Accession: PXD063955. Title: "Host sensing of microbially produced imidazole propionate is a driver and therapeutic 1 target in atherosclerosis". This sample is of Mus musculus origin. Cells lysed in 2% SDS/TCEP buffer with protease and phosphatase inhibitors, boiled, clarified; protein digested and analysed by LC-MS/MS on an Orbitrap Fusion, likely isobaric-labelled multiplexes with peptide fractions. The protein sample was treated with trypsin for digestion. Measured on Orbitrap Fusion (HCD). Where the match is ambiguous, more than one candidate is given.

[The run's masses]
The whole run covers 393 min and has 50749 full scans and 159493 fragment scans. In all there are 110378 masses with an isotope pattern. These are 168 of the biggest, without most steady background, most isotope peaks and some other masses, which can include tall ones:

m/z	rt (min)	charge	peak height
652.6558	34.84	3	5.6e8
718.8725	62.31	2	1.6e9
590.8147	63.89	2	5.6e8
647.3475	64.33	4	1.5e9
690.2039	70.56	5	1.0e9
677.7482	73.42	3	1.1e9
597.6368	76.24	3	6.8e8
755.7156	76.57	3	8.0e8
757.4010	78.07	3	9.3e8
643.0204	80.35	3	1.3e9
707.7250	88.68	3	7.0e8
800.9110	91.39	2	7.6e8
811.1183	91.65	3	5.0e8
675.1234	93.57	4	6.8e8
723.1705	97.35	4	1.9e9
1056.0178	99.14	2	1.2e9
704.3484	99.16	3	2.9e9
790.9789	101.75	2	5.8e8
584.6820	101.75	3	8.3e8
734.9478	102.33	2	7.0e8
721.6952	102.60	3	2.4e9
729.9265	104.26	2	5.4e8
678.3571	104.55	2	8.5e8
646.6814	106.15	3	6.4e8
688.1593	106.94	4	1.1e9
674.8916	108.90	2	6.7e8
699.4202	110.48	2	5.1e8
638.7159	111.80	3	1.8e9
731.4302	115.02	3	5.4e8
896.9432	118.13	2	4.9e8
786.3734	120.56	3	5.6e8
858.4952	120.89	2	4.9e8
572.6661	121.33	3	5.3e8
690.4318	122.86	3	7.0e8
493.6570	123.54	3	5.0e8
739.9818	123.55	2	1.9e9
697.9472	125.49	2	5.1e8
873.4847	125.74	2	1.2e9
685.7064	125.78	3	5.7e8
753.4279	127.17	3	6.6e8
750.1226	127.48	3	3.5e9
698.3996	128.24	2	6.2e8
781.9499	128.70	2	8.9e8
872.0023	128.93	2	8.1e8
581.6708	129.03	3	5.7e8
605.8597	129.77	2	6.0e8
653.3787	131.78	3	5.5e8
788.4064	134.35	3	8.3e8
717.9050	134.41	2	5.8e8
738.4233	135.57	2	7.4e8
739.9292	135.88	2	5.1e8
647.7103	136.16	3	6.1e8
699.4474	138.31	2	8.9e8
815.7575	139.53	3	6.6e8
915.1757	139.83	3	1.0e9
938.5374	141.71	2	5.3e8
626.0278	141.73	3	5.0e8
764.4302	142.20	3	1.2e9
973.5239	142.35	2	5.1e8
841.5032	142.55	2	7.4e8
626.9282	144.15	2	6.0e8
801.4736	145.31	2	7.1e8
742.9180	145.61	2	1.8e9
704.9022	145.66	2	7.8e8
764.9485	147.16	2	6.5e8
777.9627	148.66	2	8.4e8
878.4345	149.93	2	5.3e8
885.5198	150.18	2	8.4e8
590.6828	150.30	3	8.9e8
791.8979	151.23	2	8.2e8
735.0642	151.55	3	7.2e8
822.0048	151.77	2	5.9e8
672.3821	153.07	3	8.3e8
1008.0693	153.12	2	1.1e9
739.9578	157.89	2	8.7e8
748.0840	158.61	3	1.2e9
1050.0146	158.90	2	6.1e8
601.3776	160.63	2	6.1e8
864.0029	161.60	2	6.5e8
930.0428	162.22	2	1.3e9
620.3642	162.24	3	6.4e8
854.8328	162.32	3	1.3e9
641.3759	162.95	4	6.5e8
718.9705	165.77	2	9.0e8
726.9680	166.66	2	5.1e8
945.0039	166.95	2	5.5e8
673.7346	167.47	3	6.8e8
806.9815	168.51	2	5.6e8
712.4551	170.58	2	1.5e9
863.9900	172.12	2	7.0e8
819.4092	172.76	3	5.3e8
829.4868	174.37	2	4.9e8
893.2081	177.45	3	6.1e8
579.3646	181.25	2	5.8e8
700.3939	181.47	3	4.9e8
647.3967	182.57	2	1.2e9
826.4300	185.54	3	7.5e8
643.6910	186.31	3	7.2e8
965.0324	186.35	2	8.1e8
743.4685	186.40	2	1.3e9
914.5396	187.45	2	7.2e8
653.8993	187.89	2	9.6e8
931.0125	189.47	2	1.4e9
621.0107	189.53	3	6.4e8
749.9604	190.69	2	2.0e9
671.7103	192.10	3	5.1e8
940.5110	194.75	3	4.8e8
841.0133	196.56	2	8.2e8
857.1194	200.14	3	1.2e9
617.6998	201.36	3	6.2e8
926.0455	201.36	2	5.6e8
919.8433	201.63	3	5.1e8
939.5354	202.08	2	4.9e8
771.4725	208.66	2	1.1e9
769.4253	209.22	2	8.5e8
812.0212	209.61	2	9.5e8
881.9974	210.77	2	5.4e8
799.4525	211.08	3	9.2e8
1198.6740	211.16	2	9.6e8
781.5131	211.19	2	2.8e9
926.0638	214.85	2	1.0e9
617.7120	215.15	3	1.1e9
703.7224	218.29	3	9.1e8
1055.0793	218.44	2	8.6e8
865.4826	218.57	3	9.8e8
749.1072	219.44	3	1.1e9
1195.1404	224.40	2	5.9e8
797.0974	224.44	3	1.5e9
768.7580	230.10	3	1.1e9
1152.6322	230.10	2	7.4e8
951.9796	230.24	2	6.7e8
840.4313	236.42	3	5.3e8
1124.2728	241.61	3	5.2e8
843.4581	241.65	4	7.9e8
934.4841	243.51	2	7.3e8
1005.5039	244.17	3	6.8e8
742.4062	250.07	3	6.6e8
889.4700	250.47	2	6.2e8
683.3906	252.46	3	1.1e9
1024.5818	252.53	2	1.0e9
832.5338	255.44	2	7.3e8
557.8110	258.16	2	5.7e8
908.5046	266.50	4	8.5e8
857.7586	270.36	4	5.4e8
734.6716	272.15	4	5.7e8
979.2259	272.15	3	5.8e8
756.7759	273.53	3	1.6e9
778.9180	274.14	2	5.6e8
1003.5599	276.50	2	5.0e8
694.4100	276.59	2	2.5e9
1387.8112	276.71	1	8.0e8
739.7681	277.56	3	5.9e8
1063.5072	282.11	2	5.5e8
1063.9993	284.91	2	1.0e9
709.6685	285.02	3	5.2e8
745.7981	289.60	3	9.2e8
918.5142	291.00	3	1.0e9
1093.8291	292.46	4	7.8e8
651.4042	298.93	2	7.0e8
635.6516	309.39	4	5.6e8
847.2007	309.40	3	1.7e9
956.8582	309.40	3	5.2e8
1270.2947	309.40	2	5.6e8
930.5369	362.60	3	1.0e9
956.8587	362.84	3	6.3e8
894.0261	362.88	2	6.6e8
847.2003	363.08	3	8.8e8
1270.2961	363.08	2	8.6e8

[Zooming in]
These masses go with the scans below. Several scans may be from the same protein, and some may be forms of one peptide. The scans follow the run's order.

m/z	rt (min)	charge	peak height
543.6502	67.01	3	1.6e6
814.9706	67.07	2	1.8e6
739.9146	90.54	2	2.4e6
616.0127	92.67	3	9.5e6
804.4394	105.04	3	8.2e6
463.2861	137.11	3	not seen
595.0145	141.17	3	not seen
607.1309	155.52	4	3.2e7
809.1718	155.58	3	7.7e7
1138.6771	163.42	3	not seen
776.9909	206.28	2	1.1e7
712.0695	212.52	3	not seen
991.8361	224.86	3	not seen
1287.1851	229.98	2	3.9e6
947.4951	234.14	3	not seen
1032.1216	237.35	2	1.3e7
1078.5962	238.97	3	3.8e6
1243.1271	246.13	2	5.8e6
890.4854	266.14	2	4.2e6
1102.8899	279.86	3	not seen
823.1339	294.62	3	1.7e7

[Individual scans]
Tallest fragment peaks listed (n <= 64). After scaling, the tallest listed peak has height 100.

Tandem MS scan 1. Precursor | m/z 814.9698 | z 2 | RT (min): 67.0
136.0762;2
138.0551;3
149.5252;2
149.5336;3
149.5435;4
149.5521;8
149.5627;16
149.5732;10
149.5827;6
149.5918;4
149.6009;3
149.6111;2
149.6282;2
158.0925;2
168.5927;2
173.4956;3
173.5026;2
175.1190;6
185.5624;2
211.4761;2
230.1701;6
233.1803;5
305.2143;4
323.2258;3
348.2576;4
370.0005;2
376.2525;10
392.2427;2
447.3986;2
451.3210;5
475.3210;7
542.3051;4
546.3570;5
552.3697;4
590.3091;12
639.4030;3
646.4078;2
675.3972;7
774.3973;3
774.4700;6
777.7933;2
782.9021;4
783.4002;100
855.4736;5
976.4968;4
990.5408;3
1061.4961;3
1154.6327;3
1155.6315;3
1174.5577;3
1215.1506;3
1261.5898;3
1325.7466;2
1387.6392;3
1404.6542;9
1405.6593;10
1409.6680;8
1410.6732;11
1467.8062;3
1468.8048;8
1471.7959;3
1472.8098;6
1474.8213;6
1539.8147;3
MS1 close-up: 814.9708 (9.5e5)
Matched peaks: {"451.3210": "y1", "552.3697": "y2", "639.4030": "y3", "855.4736": "y5", "542.3051": "y7 2+", "1154.6327": "y8", "376.2525": "b1", "475.3210": "b2", "546.3570": "b3", "675.3972": "b4", "774.4700": "b5", "990.5408": "b7", "348.2576": "a1", "305.2143": "intact tag", "1155.6315": "y8 isotope"}
Putative IDs:
- (+304.21)-AVAEVSESTK(+304.21), 99%

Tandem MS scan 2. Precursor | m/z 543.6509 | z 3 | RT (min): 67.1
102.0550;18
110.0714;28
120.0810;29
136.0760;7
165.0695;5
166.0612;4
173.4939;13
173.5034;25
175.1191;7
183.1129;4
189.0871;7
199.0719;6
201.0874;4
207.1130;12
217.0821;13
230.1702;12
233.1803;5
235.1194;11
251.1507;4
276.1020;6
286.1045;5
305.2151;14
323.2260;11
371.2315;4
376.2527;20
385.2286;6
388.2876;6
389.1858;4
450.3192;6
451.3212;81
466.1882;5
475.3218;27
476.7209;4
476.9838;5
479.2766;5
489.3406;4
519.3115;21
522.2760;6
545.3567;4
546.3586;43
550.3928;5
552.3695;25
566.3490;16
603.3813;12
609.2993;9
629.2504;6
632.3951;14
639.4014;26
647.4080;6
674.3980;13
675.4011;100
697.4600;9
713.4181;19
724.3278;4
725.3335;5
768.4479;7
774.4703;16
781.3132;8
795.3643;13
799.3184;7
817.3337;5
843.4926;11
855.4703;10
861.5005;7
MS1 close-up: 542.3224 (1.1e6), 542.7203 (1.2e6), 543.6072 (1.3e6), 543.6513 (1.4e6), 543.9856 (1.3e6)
Same neutral mass as scan 1, in a different charge state and at about the same time. The peaks in common include that scan's b2, b3, b4, b5, y1, y2, y3 and y5.
Matched peaks: {"451.3212": "y1", "552.3695": "y2", "639.4014": "y3", "768.4479": "y4", "855.4703": "y5", "376.2527": "b1", "475.3218": "b2", "546.3586": "b3", "675.4011": "b4", "774.4703": "b5", "861.5005": "b6", "843.4926": "b6-H2O", "647.4080": "a4", "189.0871": "int(ST)", "199.0719": "int(SE-H2O)", "201.0874": "int(AE)", "217.0821": "int(SE)", "102.0550": "Imm-E", "305.2151": "intact tag"}
Putative IDs:
- (+304.21)-AVAEVSESTK(+304.21), 99%

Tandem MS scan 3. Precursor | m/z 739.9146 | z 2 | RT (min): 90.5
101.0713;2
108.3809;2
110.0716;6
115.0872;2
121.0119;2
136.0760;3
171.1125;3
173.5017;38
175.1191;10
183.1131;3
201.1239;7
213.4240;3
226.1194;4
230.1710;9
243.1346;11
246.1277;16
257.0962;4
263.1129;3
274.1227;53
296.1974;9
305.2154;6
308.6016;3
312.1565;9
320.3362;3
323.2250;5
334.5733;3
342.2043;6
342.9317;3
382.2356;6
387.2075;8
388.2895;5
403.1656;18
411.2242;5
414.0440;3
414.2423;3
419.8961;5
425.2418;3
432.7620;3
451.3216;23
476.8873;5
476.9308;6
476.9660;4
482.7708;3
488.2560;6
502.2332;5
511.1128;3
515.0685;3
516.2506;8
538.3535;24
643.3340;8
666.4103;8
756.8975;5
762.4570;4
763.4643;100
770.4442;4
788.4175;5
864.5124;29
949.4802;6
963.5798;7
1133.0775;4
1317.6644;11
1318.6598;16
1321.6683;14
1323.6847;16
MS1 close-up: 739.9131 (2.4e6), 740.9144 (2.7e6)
Matched peaks: {"451.3216": "y1", "538.3535": "y2", "666.4103": "y3", "763.4643": "y4", "864.5124": "y5", "432.7620": "y5 2+", "963.5798": "y6", "274.1227": "b2", "387.2075": "b3", "516.2506": "b4", "246.1277": "a2", "488.2560": "a4", "183.1131": "int(VT-H2O)", "201.1239": "int(VT)", "226.1194": "int(PQ)", "243.1346": "int(IE)", "342.2043": "int(IEV)", "403.1656": "int(C(+57.02)IE)", "502.2332": "int(C(+57.02)IEV)", "101.0713": "Imm-Q", "305.2154": "intact tag"}
Putative IDs:
- LC(+57.02)IEVTPQSK(+304.21), 99%

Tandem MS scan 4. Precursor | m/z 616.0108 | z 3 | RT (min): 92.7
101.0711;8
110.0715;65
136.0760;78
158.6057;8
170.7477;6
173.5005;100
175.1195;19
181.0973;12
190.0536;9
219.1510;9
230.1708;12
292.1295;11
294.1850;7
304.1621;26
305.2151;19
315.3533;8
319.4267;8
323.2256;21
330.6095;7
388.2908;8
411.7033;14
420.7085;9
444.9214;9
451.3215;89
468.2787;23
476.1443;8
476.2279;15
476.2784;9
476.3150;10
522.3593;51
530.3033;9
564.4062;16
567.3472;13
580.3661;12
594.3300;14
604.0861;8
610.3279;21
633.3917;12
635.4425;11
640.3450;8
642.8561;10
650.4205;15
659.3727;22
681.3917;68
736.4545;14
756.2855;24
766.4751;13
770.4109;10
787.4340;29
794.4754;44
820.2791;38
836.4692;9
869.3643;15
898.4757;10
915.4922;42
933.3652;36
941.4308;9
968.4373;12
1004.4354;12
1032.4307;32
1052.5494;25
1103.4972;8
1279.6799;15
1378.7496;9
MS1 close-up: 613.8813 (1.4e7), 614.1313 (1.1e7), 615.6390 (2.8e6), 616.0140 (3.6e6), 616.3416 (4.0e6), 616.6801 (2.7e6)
Matched peaks: {"175.1195": "y1", "304.1621": "y2", "659.3727": "y5", "787.4340": "y6", "915.4922": "y7", "1052.5494": "y8", "1279.6799": "y10", "640.3450": "y10 2+", "1378.7496": "y11", "468.2787": "b1", "567.3472": "b2", "681.3917": "b3", "794.4754": "b4", "530.3033": "b6 2+", "594.3300": "b7 2+", "770.4109": "y6-NH3", "766.4751": "a4", "101.0711": "Imm-Q", "110.0715": "Imm-H", "136.0760": "Imm-Y", "305.2151": "intact tag"}
Putative IDs:
- (+304.21)-YVNIHQQLLEER, 99%

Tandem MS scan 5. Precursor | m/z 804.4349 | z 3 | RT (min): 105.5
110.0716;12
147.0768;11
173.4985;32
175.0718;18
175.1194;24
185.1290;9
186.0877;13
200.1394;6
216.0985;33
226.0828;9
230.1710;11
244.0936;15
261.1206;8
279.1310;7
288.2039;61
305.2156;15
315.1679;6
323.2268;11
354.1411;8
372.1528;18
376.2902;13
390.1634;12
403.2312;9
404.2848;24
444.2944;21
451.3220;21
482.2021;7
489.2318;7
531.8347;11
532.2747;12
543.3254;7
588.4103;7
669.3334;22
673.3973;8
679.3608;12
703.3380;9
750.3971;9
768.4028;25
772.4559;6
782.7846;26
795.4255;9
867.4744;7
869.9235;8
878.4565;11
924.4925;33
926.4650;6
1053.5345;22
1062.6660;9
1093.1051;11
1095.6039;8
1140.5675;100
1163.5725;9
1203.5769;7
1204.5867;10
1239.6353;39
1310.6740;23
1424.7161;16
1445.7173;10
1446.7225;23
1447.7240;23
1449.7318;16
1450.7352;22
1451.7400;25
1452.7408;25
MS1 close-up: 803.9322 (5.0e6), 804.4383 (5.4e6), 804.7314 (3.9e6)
Matched peaks: none made
Putative IDs: no confident match

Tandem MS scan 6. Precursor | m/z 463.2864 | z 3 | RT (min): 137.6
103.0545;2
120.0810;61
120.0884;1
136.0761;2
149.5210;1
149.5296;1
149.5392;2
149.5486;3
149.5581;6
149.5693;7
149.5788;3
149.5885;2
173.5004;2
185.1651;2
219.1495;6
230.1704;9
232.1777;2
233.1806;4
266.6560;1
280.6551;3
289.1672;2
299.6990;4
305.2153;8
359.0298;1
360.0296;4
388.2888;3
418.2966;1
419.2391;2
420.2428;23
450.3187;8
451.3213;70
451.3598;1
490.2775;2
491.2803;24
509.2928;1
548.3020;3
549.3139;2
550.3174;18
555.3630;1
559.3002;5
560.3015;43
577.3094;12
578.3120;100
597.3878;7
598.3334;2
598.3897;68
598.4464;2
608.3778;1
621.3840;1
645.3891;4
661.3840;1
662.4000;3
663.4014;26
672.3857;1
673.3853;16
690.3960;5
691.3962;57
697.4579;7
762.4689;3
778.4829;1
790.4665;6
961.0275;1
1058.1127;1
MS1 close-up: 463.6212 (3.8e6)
Matched peaks: {"451.3213": "y1", "598.3897": "y2", "299.6990": "y2 2+", "697.4579": "y3", "420.2428": "b1", "491.2803": "b2", "578.3120": "b3", "691.3962": "b4", "790.4665": "b5", "560.3015": "b3-H2O", "673.3853": "b4-H2O", "550.3174": "a3", "663.4014": "a4", "762.4689": "a5", "120.0810": "Imm-F", "305.2153": "intact tag"}
Putative IDs:
- (+304.21)-DASLVFK(+304.21), 99%

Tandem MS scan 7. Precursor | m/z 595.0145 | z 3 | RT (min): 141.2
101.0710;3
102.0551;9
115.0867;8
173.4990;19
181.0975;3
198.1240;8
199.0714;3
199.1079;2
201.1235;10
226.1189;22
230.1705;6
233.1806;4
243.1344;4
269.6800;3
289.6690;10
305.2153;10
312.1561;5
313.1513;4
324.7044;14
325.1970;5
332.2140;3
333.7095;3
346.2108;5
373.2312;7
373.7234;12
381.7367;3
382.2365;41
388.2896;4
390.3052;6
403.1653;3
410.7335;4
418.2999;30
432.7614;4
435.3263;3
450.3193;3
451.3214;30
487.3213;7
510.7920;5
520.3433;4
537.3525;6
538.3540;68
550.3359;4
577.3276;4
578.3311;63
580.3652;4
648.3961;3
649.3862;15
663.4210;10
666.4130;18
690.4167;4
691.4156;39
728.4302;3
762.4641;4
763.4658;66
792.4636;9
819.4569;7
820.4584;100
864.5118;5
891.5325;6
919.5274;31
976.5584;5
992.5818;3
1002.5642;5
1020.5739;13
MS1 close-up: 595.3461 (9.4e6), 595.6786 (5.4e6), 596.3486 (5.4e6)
Relative to scan 3, this peptide measures about 304.21 Da heavier. Shared peaks include scan 3's y1, y2, y3, y4, y5 and y5 2+. Moved by the same mass: that scan's b2 to 578.3311, b3 to 691.4156, b4 to 820.4584.
Matched peaks: {"451.3214": "y1", "538.3540": "y2", "269.6800": "y2 2+", "666.4130": "y3", "333.7095": "y3 2+", "763.4658": "y4", "382.2365": "y4 2+", "864.5118": "y5", "432.7614": "y5 2+", "418.2999": "b1", "578.3311": "b2", "691.4156": "b3", "820.4584": "b4", "919.5274": "b5", "1020.5739": "b6", "520.3433": "y2-H2O", "648.3961": "y3-H2O", "649.3862": "y3-NH3", "324.7044": "y3-H2O 2+", "325.1970": "y3-NH3 2+", "373.2312": "y4-H2O 2+", "373.7234": "y4-NH3 2+", "1002.5642": "b6-H2O", "390.3052": "a1", "550.3359": "a2", "663.4210": "a3", "792.4636": "a4", "891.5325": "a5", "992.5818": "a6", "181.0975": "int(TP-H2O)", "198.1240": "int(PQ-CO)", "199.1079": "int(TP)", "201.1235": "int(VT)", "226.1189": "int(PQ)", "243.1344": "int(IE)", "313.1513": "int(PQS)", "403.1653": "int(C(+57.02)IE)", "101.0710": "Imm-Q", "102.0551": "Imm-E", "305.2153": "intact tag"}
Putative IDs:
- (+304.21)-LC(+57.02)IEVTPQSK(+304.21), 99%

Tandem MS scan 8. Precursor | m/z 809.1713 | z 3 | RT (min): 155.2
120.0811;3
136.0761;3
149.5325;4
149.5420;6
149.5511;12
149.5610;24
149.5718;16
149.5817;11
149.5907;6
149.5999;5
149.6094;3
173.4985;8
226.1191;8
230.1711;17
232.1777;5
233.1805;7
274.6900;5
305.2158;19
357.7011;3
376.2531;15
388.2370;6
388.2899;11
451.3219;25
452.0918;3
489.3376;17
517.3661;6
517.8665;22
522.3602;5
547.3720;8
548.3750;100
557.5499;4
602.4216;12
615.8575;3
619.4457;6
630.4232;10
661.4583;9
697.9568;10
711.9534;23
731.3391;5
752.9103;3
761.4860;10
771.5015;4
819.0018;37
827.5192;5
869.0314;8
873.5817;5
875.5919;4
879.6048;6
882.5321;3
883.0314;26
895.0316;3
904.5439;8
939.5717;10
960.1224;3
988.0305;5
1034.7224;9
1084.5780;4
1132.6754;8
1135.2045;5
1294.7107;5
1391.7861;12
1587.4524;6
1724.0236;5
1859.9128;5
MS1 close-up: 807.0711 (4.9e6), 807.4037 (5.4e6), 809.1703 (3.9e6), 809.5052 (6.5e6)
Matched peaks: {"451.3219": "y1", "548.3750": "y2", "274.6900": "y2 2+", "661.4583": "y3", "904.5439": "y5", "1391.7861": "y9", "376.2531": "b1", "489.3376": "b2", "602.4216": "b3", "1034.7224": "b4", "517.8665": "b4 2+", "630.4232": "b6 2+", "711.9534": "b7 2+", "761.4860": "b8 2+", "819.0018": "b9 2+", "883.0314": "b10 2+", "939.5717": "b11 2+", "771.5015": "y4-H2O", "226.1191": "int(PQ)", "731.3391": "int(PQYVDQ)", "136.0761": "Imm-Y", "305.2158": "intact tag"}
Putative IDs:
- (+304.21)-AIIK(+304.21)PQYVDQIPK(+304.21), 99%

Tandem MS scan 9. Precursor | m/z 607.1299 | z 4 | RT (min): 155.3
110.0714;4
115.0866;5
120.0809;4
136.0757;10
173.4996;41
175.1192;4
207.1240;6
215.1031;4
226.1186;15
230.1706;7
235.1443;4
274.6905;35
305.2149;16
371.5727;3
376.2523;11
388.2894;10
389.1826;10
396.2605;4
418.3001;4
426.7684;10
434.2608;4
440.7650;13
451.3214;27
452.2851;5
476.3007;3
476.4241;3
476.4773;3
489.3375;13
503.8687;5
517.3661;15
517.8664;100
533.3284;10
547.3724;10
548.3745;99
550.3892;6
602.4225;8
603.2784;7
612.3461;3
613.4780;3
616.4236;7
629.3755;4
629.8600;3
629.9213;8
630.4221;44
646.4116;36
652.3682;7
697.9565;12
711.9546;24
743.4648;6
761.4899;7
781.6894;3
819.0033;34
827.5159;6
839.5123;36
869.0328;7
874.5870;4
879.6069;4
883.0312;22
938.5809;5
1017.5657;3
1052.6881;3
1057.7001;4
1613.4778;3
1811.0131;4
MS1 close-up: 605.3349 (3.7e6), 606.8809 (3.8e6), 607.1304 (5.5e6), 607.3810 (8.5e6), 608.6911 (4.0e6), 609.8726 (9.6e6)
Same neutral mass as scan 8, at another charge and at about the same time. The peaks in common include that scan's b6 2+, b7 2+, b8 2+, b9 2+, b10 2+, y1, y2 and y2 2+.
Matched peaks: {"451.3214": "y1", "548.3745": "y2", "274.6905": "y2 2+", "376.2523": "b1", "489.3375": "b2", "602.4225": "b3", "517.8664": "b4 2+", "630.4221": "b6 2+", "711.9546": "b7 2+", "761.4899": "b8 2+", "819.0033": "b9 2+", "883.0312": "b10 2+", "215.1031": "int(VD)", "226.1186": "int(PQ)", "389.1826": "int(PQY)", "603.2784": "int(PQYVD)", "136.0757": "Imm-Y", "305.2149": "intact tag"}
Putative IDs:
- (+304.21)-AIIK(+304.21)PQYVDQIPK(+304.21), 99%

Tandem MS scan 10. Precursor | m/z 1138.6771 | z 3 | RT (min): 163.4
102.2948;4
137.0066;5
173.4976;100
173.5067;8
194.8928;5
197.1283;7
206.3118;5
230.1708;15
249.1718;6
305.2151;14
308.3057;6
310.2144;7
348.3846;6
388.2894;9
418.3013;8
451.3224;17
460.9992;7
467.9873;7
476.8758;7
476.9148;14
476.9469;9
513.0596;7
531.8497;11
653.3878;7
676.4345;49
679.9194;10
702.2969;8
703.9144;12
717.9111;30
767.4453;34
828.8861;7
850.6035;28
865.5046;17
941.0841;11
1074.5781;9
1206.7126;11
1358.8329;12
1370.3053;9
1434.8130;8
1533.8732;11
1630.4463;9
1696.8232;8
Matched peaks: {"451.3224": "y1", "676.4345": "y3", "1358.8329": "y6", "679.9194": "y6 2+", "941.0841": "y11 2+", "418.3013": "b1", "850.6035": "b2", "531.8497": "b4 2+", "653.3878": "b7 2+", "1434.8130": "b8", "717.9111": "b8 2+", "1533.8732": "b9", "767.4453": "b9 2+", "865.5046": "b11 2+", "197.1283": "int(VP)", "310.2144": "int(PVL)", "305.2151": "intact tag"}
Putative IDs:
- (+304.21)-LK(+304.21)PDEGGEVPVLNVSYK(+304.21)PQK(+304.21), 99%

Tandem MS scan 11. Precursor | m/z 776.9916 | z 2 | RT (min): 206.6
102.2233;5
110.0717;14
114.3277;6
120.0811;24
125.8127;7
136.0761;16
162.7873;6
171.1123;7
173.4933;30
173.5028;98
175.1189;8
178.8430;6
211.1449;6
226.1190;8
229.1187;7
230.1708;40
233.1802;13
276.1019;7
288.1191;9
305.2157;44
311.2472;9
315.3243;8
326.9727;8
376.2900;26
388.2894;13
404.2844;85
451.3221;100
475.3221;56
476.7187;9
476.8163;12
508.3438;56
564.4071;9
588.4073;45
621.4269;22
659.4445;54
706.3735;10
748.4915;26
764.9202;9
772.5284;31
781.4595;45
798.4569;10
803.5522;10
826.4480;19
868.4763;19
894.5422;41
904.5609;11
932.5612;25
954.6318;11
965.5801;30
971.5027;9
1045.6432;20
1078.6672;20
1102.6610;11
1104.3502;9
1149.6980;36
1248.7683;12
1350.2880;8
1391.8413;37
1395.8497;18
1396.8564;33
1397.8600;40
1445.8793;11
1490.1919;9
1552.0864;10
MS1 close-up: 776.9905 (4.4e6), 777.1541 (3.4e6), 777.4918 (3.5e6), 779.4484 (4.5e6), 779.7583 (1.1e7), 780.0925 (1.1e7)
Matched peaks: {"451.3221": "y1", "508.3438": "y2", "621.4269": "y3", "781.4595": "y4", "894.5422": "y5", "965.5801": "y6", "1078.6672": "y7", "1149.6980": "y8", "404.2844": "b1", "475.3221": "b2", "588.4073": "b3", "659.4445": "b4", "772.5284": "b5", "932.5612": "b6", "1045.6432": "b7", "1102.6610": "b8", "376.2900": "a1", "904.5609": "a6", "171.1123": "int(LG)", "305.2157": "intact tag"}
Putative IDs:
- (+304.21)-VALALC(+57.02)LGK(+304.21), 99%

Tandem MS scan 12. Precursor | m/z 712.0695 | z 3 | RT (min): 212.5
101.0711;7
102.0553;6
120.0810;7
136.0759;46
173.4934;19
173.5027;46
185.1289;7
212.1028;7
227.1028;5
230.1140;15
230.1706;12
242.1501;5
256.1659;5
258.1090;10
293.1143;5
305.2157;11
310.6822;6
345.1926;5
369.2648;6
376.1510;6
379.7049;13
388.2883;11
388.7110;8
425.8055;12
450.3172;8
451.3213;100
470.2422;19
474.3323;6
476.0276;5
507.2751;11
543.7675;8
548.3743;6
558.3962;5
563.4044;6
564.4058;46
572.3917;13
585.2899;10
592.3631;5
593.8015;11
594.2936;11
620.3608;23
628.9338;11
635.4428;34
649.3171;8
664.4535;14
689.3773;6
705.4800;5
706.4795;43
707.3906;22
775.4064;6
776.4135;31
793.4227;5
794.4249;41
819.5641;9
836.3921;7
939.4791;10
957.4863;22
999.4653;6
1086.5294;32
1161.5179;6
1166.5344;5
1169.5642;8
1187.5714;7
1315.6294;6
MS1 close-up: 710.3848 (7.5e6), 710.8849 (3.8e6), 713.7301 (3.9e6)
Matched peaks: {"451.3213": "y1", "564.4058": "y2", "635.4428": "y3", "706.4795": "y4", "819.5641": "y5", "507.2751": "b2", "620.3608": "b3", "707.3906": "b4", "794.4249": "b5", "957.4863": "b6", "1086.5294": "b7", "1187.5714": "b8", "1315.6294": "b9", "689.3773": "b4-H2O", "776.4135": "b5-H2O", "939.4791": "b6-H2O", "1169.5642": "b8-H2O", "592.3631": "a3", "185.1289": "int(IA)", "212.1028": "int(TQ-H2O)", "230.1140": "int(TQ)", "242.1501": "int(QI)", "256.1659": "int(IAA)", "293.1143": "int(YE)", "101.0711": "Imm-Q", "102.0553": "Imm-E", "136.0759": "Imm-Y", "305.2157": "intact tag"}
Putative IDs:
- (+304.21)-DSISSYETQIAALK(+304.21), 99%

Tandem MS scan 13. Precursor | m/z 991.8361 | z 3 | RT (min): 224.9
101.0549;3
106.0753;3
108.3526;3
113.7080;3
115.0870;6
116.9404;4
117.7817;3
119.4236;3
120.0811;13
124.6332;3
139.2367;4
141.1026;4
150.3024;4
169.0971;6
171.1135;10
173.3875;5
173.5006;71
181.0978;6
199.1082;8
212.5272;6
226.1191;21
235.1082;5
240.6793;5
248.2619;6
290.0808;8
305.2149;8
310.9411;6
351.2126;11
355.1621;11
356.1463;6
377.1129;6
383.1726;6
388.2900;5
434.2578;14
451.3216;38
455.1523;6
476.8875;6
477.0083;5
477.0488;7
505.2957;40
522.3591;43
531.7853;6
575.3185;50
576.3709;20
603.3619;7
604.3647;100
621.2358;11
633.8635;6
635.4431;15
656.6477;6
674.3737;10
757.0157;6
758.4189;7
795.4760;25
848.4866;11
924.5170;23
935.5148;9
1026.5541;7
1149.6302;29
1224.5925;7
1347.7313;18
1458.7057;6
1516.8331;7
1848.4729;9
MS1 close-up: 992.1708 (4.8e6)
Matched peaks: {"451.3216": "y1", "522.3591": "y2", "635.4431": "y3", "795.4760": "y4", "924.5170": "y5", "1149.6302": "y7", "575.3185": "y7 2+", "1347.7313": "y9", "674.3737": "y9 2+", "758.4189": "y11 2+", "434.2578": "b1", "505.2957": "b2", "604.3647": "b3", "848.4866": "b5", "935.5148": "b6", "1224.5925": "b8", "1458.7057": "b10", "576.3709": "a3", "141.1026": "int(PA-CO)", "169.0971": "int(PA)", "171.1135": "int(AV)", "181.0978": "int(PT-H2O)", "199.1082": "int(PT)", "226.1191": "int(PQ)", "235.1082": "int(FS)", "290.0808": "int(C(+57.02)E)", "355.1621": "int(PQE)", "377.1129": "int(SC(+57.02)E)", "621.2358": "int(PFSC(+57.02)E)", "120.0811": "Imm-F", "305.2149": "intact tag"}
Putative IDs:
- (+304.21)-EAVPFSC(+57.02)EFSPAPTPQEC(+57.02)LAK(+304.21), 99%

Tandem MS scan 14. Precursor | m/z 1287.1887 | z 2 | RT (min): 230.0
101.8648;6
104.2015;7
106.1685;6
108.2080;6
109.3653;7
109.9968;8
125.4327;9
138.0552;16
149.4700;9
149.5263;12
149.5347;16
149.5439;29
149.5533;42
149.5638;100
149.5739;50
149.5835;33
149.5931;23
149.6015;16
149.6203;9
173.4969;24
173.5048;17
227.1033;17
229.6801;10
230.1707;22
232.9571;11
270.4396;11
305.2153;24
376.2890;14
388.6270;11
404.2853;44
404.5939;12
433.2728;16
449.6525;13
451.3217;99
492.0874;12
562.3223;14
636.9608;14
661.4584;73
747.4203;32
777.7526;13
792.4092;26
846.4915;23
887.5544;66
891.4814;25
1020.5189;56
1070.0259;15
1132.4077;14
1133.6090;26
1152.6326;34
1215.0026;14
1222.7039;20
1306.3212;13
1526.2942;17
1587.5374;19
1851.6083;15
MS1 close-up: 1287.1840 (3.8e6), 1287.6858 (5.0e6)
Matched peaks: {"451.3217": "y1", "661.4584": "y3", "887.5544": "y5", "433.2728": "b1", "562.3223": "b2", "792.4092": "b4", "891.4814": "b5", "1020.5189": "b6", "1133.6090": "b7", "305.2153": "intact tag"}
Putative IDs:
- (+304.21)-QETEVELYNEFPEPIK(+304.21), 99%

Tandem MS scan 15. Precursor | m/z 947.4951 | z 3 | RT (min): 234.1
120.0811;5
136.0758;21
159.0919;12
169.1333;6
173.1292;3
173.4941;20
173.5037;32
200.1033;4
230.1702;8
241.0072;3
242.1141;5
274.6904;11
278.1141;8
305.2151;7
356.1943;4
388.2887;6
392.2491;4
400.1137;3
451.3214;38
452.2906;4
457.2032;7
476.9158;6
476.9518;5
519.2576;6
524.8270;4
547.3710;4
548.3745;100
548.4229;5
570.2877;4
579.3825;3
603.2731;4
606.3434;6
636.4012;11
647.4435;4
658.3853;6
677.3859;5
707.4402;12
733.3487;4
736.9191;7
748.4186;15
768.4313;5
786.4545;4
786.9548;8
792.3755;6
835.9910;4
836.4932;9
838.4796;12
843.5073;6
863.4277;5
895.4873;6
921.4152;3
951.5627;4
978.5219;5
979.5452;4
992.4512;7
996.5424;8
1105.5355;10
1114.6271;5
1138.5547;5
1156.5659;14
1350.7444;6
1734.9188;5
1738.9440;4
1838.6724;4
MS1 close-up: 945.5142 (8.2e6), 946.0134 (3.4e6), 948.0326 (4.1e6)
Matched peaks: {"843.5073": "y7", "1350.7444": "y11", "792.3755": "b4", "921.4152": "b5", "992.4512": "b6", "1105.5355": "b7", "305.2151": "intact tag"}
Putative IDs:
- (+304.21)-EDQDEALPSSIQELHLLVQNTR at M+1, 70%

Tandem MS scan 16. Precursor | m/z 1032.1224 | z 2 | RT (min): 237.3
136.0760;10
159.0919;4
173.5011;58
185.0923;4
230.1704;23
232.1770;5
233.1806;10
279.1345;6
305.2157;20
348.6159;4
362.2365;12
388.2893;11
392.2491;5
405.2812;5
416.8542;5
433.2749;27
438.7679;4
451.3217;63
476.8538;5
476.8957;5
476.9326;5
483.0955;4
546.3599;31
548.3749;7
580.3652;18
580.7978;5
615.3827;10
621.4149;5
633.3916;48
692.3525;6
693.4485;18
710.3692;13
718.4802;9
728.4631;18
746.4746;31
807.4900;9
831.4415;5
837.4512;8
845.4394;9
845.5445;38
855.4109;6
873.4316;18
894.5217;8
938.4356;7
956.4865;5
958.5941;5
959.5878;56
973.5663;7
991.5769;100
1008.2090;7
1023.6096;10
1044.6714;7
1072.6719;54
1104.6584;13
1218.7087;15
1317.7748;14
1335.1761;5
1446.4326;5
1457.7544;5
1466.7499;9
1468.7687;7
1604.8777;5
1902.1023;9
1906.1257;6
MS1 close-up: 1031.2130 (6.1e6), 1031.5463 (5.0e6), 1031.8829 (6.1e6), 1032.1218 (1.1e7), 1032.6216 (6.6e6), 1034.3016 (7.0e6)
Matched peaks: {"451.3217": "y1", "580.3652": "y2", "693.4485": "y3", "807.4900": "y4", "894.5217": "y5", "991.5769": "y6", "1104.6584": "y7", "1218.7087": "y8", "1317.7748": "y9", "362.2365": "b1", "433.2749": "b2", "546.3599": "b3", "633.3916": "b4", "746.4746": "b5", "845.5445": "b6", "959.5878": "b7", "1072.6719": "b8", "973.5663": "y6-H2O", "615.3827": "b4-H2O", "728.4631": "b5-H2O", "405.2812": "a2", "718.4802": "a5", "1044.6714": "a8", "1023.6096": "p-NH3 2+", "185.0923": "int(PS)", "305.2157": "intact tag"}
Putative IDs:
- (+304.21)-GALSIVNLPSNLEK(+304.21), 99%

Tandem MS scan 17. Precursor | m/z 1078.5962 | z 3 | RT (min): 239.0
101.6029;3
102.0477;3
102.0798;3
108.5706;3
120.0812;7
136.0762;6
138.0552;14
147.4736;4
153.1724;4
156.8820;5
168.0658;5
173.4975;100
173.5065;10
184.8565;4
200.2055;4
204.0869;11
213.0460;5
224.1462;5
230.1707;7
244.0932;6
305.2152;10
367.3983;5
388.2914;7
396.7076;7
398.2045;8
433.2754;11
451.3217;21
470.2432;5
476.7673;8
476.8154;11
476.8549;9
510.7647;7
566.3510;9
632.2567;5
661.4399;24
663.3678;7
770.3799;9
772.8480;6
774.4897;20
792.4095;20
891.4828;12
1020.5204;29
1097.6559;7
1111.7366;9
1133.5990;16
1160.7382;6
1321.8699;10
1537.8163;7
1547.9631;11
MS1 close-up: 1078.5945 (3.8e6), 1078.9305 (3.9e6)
Against scan 14, this peptide measures about 660.40 Da heavier. Shared peaks include scan 14's b1, b4, b5, b6, b7 and y1. Moved by the same mass: that scan's y3 to 1321.8699 (y6 here), y5 to 1547.9631 (y8 here).
Matched peaks: {"451.3217": "y1", "566.3510": "y2", "1111.7366": "y4", "1321.8699": "y6", "661.4399": "y6 2+", "1547.9631": "y8", "774.4897": "y8 2+", "433.2754": "b1", "663.3678": "b3", "792.4095": "b4", "891.4828": "b5", "1020.5204": "b6", "1133.5990": "b7", "244.0932": "int(NE)", "120.0812": "Imm-F", "136.0762": "Imm-Y", "305.2152": "intact tag"}
Putative IDs:
- (+304.21)-QETEVELYNEFPEPIK(+304.21)LDK(+304.21), 99%

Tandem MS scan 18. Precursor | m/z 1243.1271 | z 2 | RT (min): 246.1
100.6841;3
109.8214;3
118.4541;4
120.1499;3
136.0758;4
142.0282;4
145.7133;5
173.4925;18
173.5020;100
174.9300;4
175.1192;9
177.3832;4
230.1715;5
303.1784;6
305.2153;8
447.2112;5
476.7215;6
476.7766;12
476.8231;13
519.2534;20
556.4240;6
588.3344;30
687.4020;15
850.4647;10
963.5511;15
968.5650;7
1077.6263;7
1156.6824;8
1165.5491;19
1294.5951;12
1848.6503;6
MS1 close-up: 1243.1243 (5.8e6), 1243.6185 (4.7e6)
Matched peaks: {"175.1192": "y1", "303.1784": "y2", "519.2534": "y4", "1165.5491": "y10", "1294.5951": "y11", "588.3344": "b3", "687.4020": "b4", "850.4647": "b5", "963.5511": "b6", "136.0758": "Imm-Y", "305.2153": "intact tag"}
Putative IDs:
- (+304.21)-PADVYLIDEPSAYLDSEQR, 99%

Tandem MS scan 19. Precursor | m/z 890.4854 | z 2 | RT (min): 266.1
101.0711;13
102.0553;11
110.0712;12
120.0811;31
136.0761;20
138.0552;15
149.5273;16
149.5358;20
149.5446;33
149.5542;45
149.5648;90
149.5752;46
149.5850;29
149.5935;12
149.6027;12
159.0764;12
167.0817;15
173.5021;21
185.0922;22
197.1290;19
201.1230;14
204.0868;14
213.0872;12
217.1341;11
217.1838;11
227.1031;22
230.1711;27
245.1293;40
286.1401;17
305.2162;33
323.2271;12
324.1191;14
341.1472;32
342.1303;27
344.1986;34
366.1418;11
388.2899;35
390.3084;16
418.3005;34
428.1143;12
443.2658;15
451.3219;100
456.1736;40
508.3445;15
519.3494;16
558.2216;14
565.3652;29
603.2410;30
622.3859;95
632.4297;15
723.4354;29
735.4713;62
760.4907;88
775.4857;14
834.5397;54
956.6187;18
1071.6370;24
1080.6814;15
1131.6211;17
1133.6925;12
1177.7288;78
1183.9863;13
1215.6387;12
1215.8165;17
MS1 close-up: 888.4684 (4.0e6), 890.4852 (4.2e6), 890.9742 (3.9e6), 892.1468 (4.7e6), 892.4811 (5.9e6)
Matched peaks: {"451.3219": "y1", "565.3652": "y2", "622.3859": "y3", "735.4713": "y4", "834.5397": "y5", "1080.6814": "y7", "1177.7288": "y8", "213.0872": "b2", "342.1303": "b3", "456.1736": "b4", "603.2410": "b5", "324.1191": "b3-H2O", "185.0922": "a2", "341.1472": "int(PEN)", "344.1986": "int(PFV)", "443.2658": "int(PFVV)", "102.0553": "Imm-E", "120.0811": "Imm-F", "305.2162": "intact tag"}
Putative IDs:
- DPENFPFVVLGNK(+304.21), 99%

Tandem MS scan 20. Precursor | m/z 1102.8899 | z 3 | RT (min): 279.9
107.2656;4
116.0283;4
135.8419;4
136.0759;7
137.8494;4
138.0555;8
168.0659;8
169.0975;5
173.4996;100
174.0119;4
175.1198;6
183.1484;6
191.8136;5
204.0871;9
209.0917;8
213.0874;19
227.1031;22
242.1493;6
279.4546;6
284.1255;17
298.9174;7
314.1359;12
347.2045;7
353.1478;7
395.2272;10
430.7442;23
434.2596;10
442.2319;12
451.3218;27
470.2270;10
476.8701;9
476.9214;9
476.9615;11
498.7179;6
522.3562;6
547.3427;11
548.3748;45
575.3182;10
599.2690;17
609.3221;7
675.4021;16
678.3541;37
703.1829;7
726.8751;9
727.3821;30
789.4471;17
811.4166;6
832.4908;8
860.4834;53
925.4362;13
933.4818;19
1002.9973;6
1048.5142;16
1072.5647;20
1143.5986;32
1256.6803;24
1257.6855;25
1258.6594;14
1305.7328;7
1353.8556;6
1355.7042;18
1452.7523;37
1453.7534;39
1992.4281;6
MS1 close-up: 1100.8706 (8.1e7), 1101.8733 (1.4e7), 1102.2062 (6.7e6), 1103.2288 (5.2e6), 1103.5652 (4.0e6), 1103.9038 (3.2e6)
Matched peaks: {"175.1198": "y1", "347.2045": "y3", "575.3182": "y5", "933.4818": "y8", "1048.5142": "y9", "1258.6594": "y11", "1355.7042": "y12", "678.3541": "y12 2+", "1452.7523": "y13", "726.8751": "y13 2+", "434.2596": "b1", "547.3427": "b2", "675.4021": "b3", "789.4471": "b4", "860.4834": "b5", "1072.5647": "b7", "1143.5986": "b8", "1256.6803": "b9", "832.4908": "a5", "284.1255": "int(APD)", "314.1359": "int(PES)", "470.2270": "int(PESGV)", "599.2690": "int(PESGVE)", "1257.6855": "b9 isotope", "1453.7534": "y13 isotope"}
Putative IDs:
- (+304.21)-ELQNAPDAIPESGVEPPPLDTAWVEATR, 90%

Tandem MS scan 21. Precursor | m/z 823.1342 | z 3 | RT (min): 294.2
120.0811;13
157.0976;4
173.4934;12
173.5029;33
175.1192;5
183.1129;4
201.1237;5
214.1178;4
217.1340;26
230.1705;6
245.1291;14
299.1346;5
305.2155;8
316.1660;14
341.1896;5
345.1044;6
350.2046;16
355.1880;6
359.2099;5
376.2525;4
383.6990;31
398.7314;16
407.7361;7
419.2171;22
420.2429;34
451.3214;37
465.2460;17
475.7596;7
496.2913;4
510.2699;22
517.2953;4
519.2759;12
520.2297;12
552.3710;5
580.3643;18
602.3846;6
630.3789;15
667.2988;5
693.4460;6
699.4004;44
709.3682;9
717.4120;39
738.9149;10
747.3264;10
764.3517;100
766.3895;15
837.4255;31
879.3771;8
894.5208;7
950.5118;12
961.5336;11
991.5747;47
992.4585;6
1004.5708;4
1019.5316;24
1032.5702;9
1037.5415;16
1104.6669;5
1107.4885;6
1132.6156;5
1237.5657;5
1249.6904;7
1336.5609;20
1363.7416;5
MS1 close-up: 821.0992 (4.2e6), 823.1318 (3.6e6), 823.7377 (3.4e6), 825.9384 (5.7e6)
Against scan 16, this peptide measures about 404.15 Da heavier. Shared peaks include that scan's y1, y2, y3, y5, y6 and y7. Shifted by that mass: scan 16's b1 to 766.3895 (b4 here), b2 to 837.4255 (b5 here), b3 to 950.5118 (b6 here), b4 to 1037.5415 (b7 here), b6 to 1249.6904 (b9 here).
Matched peaks: {"451.3214": "y1", "580.3643": "y2", "693.4460": "y3", "894.5208": "y5", "991.5747": "y6", "496.2913": "y6 2+", "1104.6669": "y7", "465.2460": "b1", "709.3682": "b3", "766.3895": "b4", "837.4255": "b5", "950.5118": "b6", "1037.5415": "b7", "1249.6904": "b9", "1363.7416": "b10", "1019.5316": "b7-H2O", "1132.6156": "b8-H2O", "299.1346": "int(PSN)", "120.0811": "Imm-F", "305.2155": "intact tag"}
Putative IDs:
- (+304.21)-C(+57.02)PFGALSIVNLPSNLEK(+304.21), 99%
Likely also present: (+304.21)-DPLSPFAVGGDDLDPFGC(+57.02)QR, charge 3, m/z 823.07; its peaks: y1 175.1192, b2 517.2953, y4 520.2297, b3 630.3789, y5 667.2988, b4 717.4120, y6 764.3517, y7 879.3771, b6 961.5336, y8 992.4585, b7 1032.5702, y9 1107.4885, y12 1336.5609

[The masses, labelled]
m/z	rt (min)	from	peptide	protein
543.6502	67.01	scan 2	(+304.21)-AVAEVSESTK(+304.21)	Rabep2
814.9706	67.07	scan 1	(+304.21)-AVAEVSESTK(+304.21)	Rabep2
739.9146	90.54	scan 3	LC(+57.02)IEVTPQSK(+304.21)	Abce1
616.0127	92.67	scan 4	(+304.21)-YVNIHQQLLEER	Ttc27
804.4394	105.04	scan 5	unknown	-
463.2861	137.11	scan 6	(+304.21)-DASLVFK(+304.21)	Abce1
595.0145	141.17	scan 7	(+304.21)-LC(+57.02)IEVTPQSK(+304.21)	Abce1
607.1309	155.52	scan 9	(+304.21)-AIIK(+304.21)PQYVDQIPK(+304.21)	Abce1
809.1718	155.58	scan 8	(+304.21)-AIIK(+304.21)PQYVDQIPK(+304.21)	Abce1
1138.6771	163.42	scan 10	(+304.21)-LK(+304.21)PDEGGEVPVLNVSYK(+304.21)PQK(+304.21)	Abce1
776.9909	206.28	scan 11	(+304.21)-VALALC(+57.02)LGK(+304.21)	Abce1
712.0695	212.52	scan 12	(+304.21)-DSISSYETQIAALK(+304.21)	Rabep2
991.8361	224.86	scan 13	(+304.21)-EAVPFSC(+57.02)EFSPAPTPQEC(+57.02)LAK(+304.21)	Ttc27
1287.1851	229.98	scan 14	(+304.21)-QETEVELYNEFPEPIK(+304.21)	Rab7a
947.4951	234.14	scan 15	(+304.21)-EDQDEALPSSIQELHLLVQNTR at M+1 (uncertain)	Rabep2, if the peptide is right
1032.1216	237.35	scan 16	(+304.21)-GALSIVNLPSNLEK(+304.21)	Abce1
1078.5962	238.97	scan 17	(+304.21)-QETEVELYNEFPEPIK(+304.21)LDK(+304.21)	Rab7a
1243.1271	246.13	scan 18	(+304.21)-PADVYLIDEPSAYLDSEQR	Abce1
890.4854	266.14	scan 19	DPENFPFVVLGNK(+304.21)	Rab7a
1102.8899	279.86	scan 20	(+304.21)-ELQNAPDAIPESGVEPPPLDTAWVEATR	Gps1
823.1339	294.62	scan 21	(+304.21)-C(+57.02)PFGALSIVNLPSNLEK(+304.21)	Abce1

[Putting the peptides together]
- Scans 1, 2 and 12: 2 peptides of Rab GTPase-binding effector protein 2 (Rabep2, Q91WG2). These scans cover residues 46-55 and 79-92 of its 554 residues. Scan 15 may belong here too.
- Scans 3, 6, 7, 8, 9, 10, 11, 16, 18 and 21: 8 peptides of ATP-binding cassette sub-family E member 1 (Abce1, P61222). These scans cover residues 37-46, 65-81, 166-178, 326-332, 396-415 and 470-497 of its 599 residues.
- Scans 4 and 13: 2 peptides of Tetratricopeptide repeat protein 27 (Ttc27, Q8CD92). These scans cover residues 192-203 and 297-317 of its 847 residues.
- Scans 14, 17 and 19: 3 peptides of Ras-related protein Rab-7a (Rab7a, P51150). These scans cover residues 114-126 and 176-194 of its 207 residues.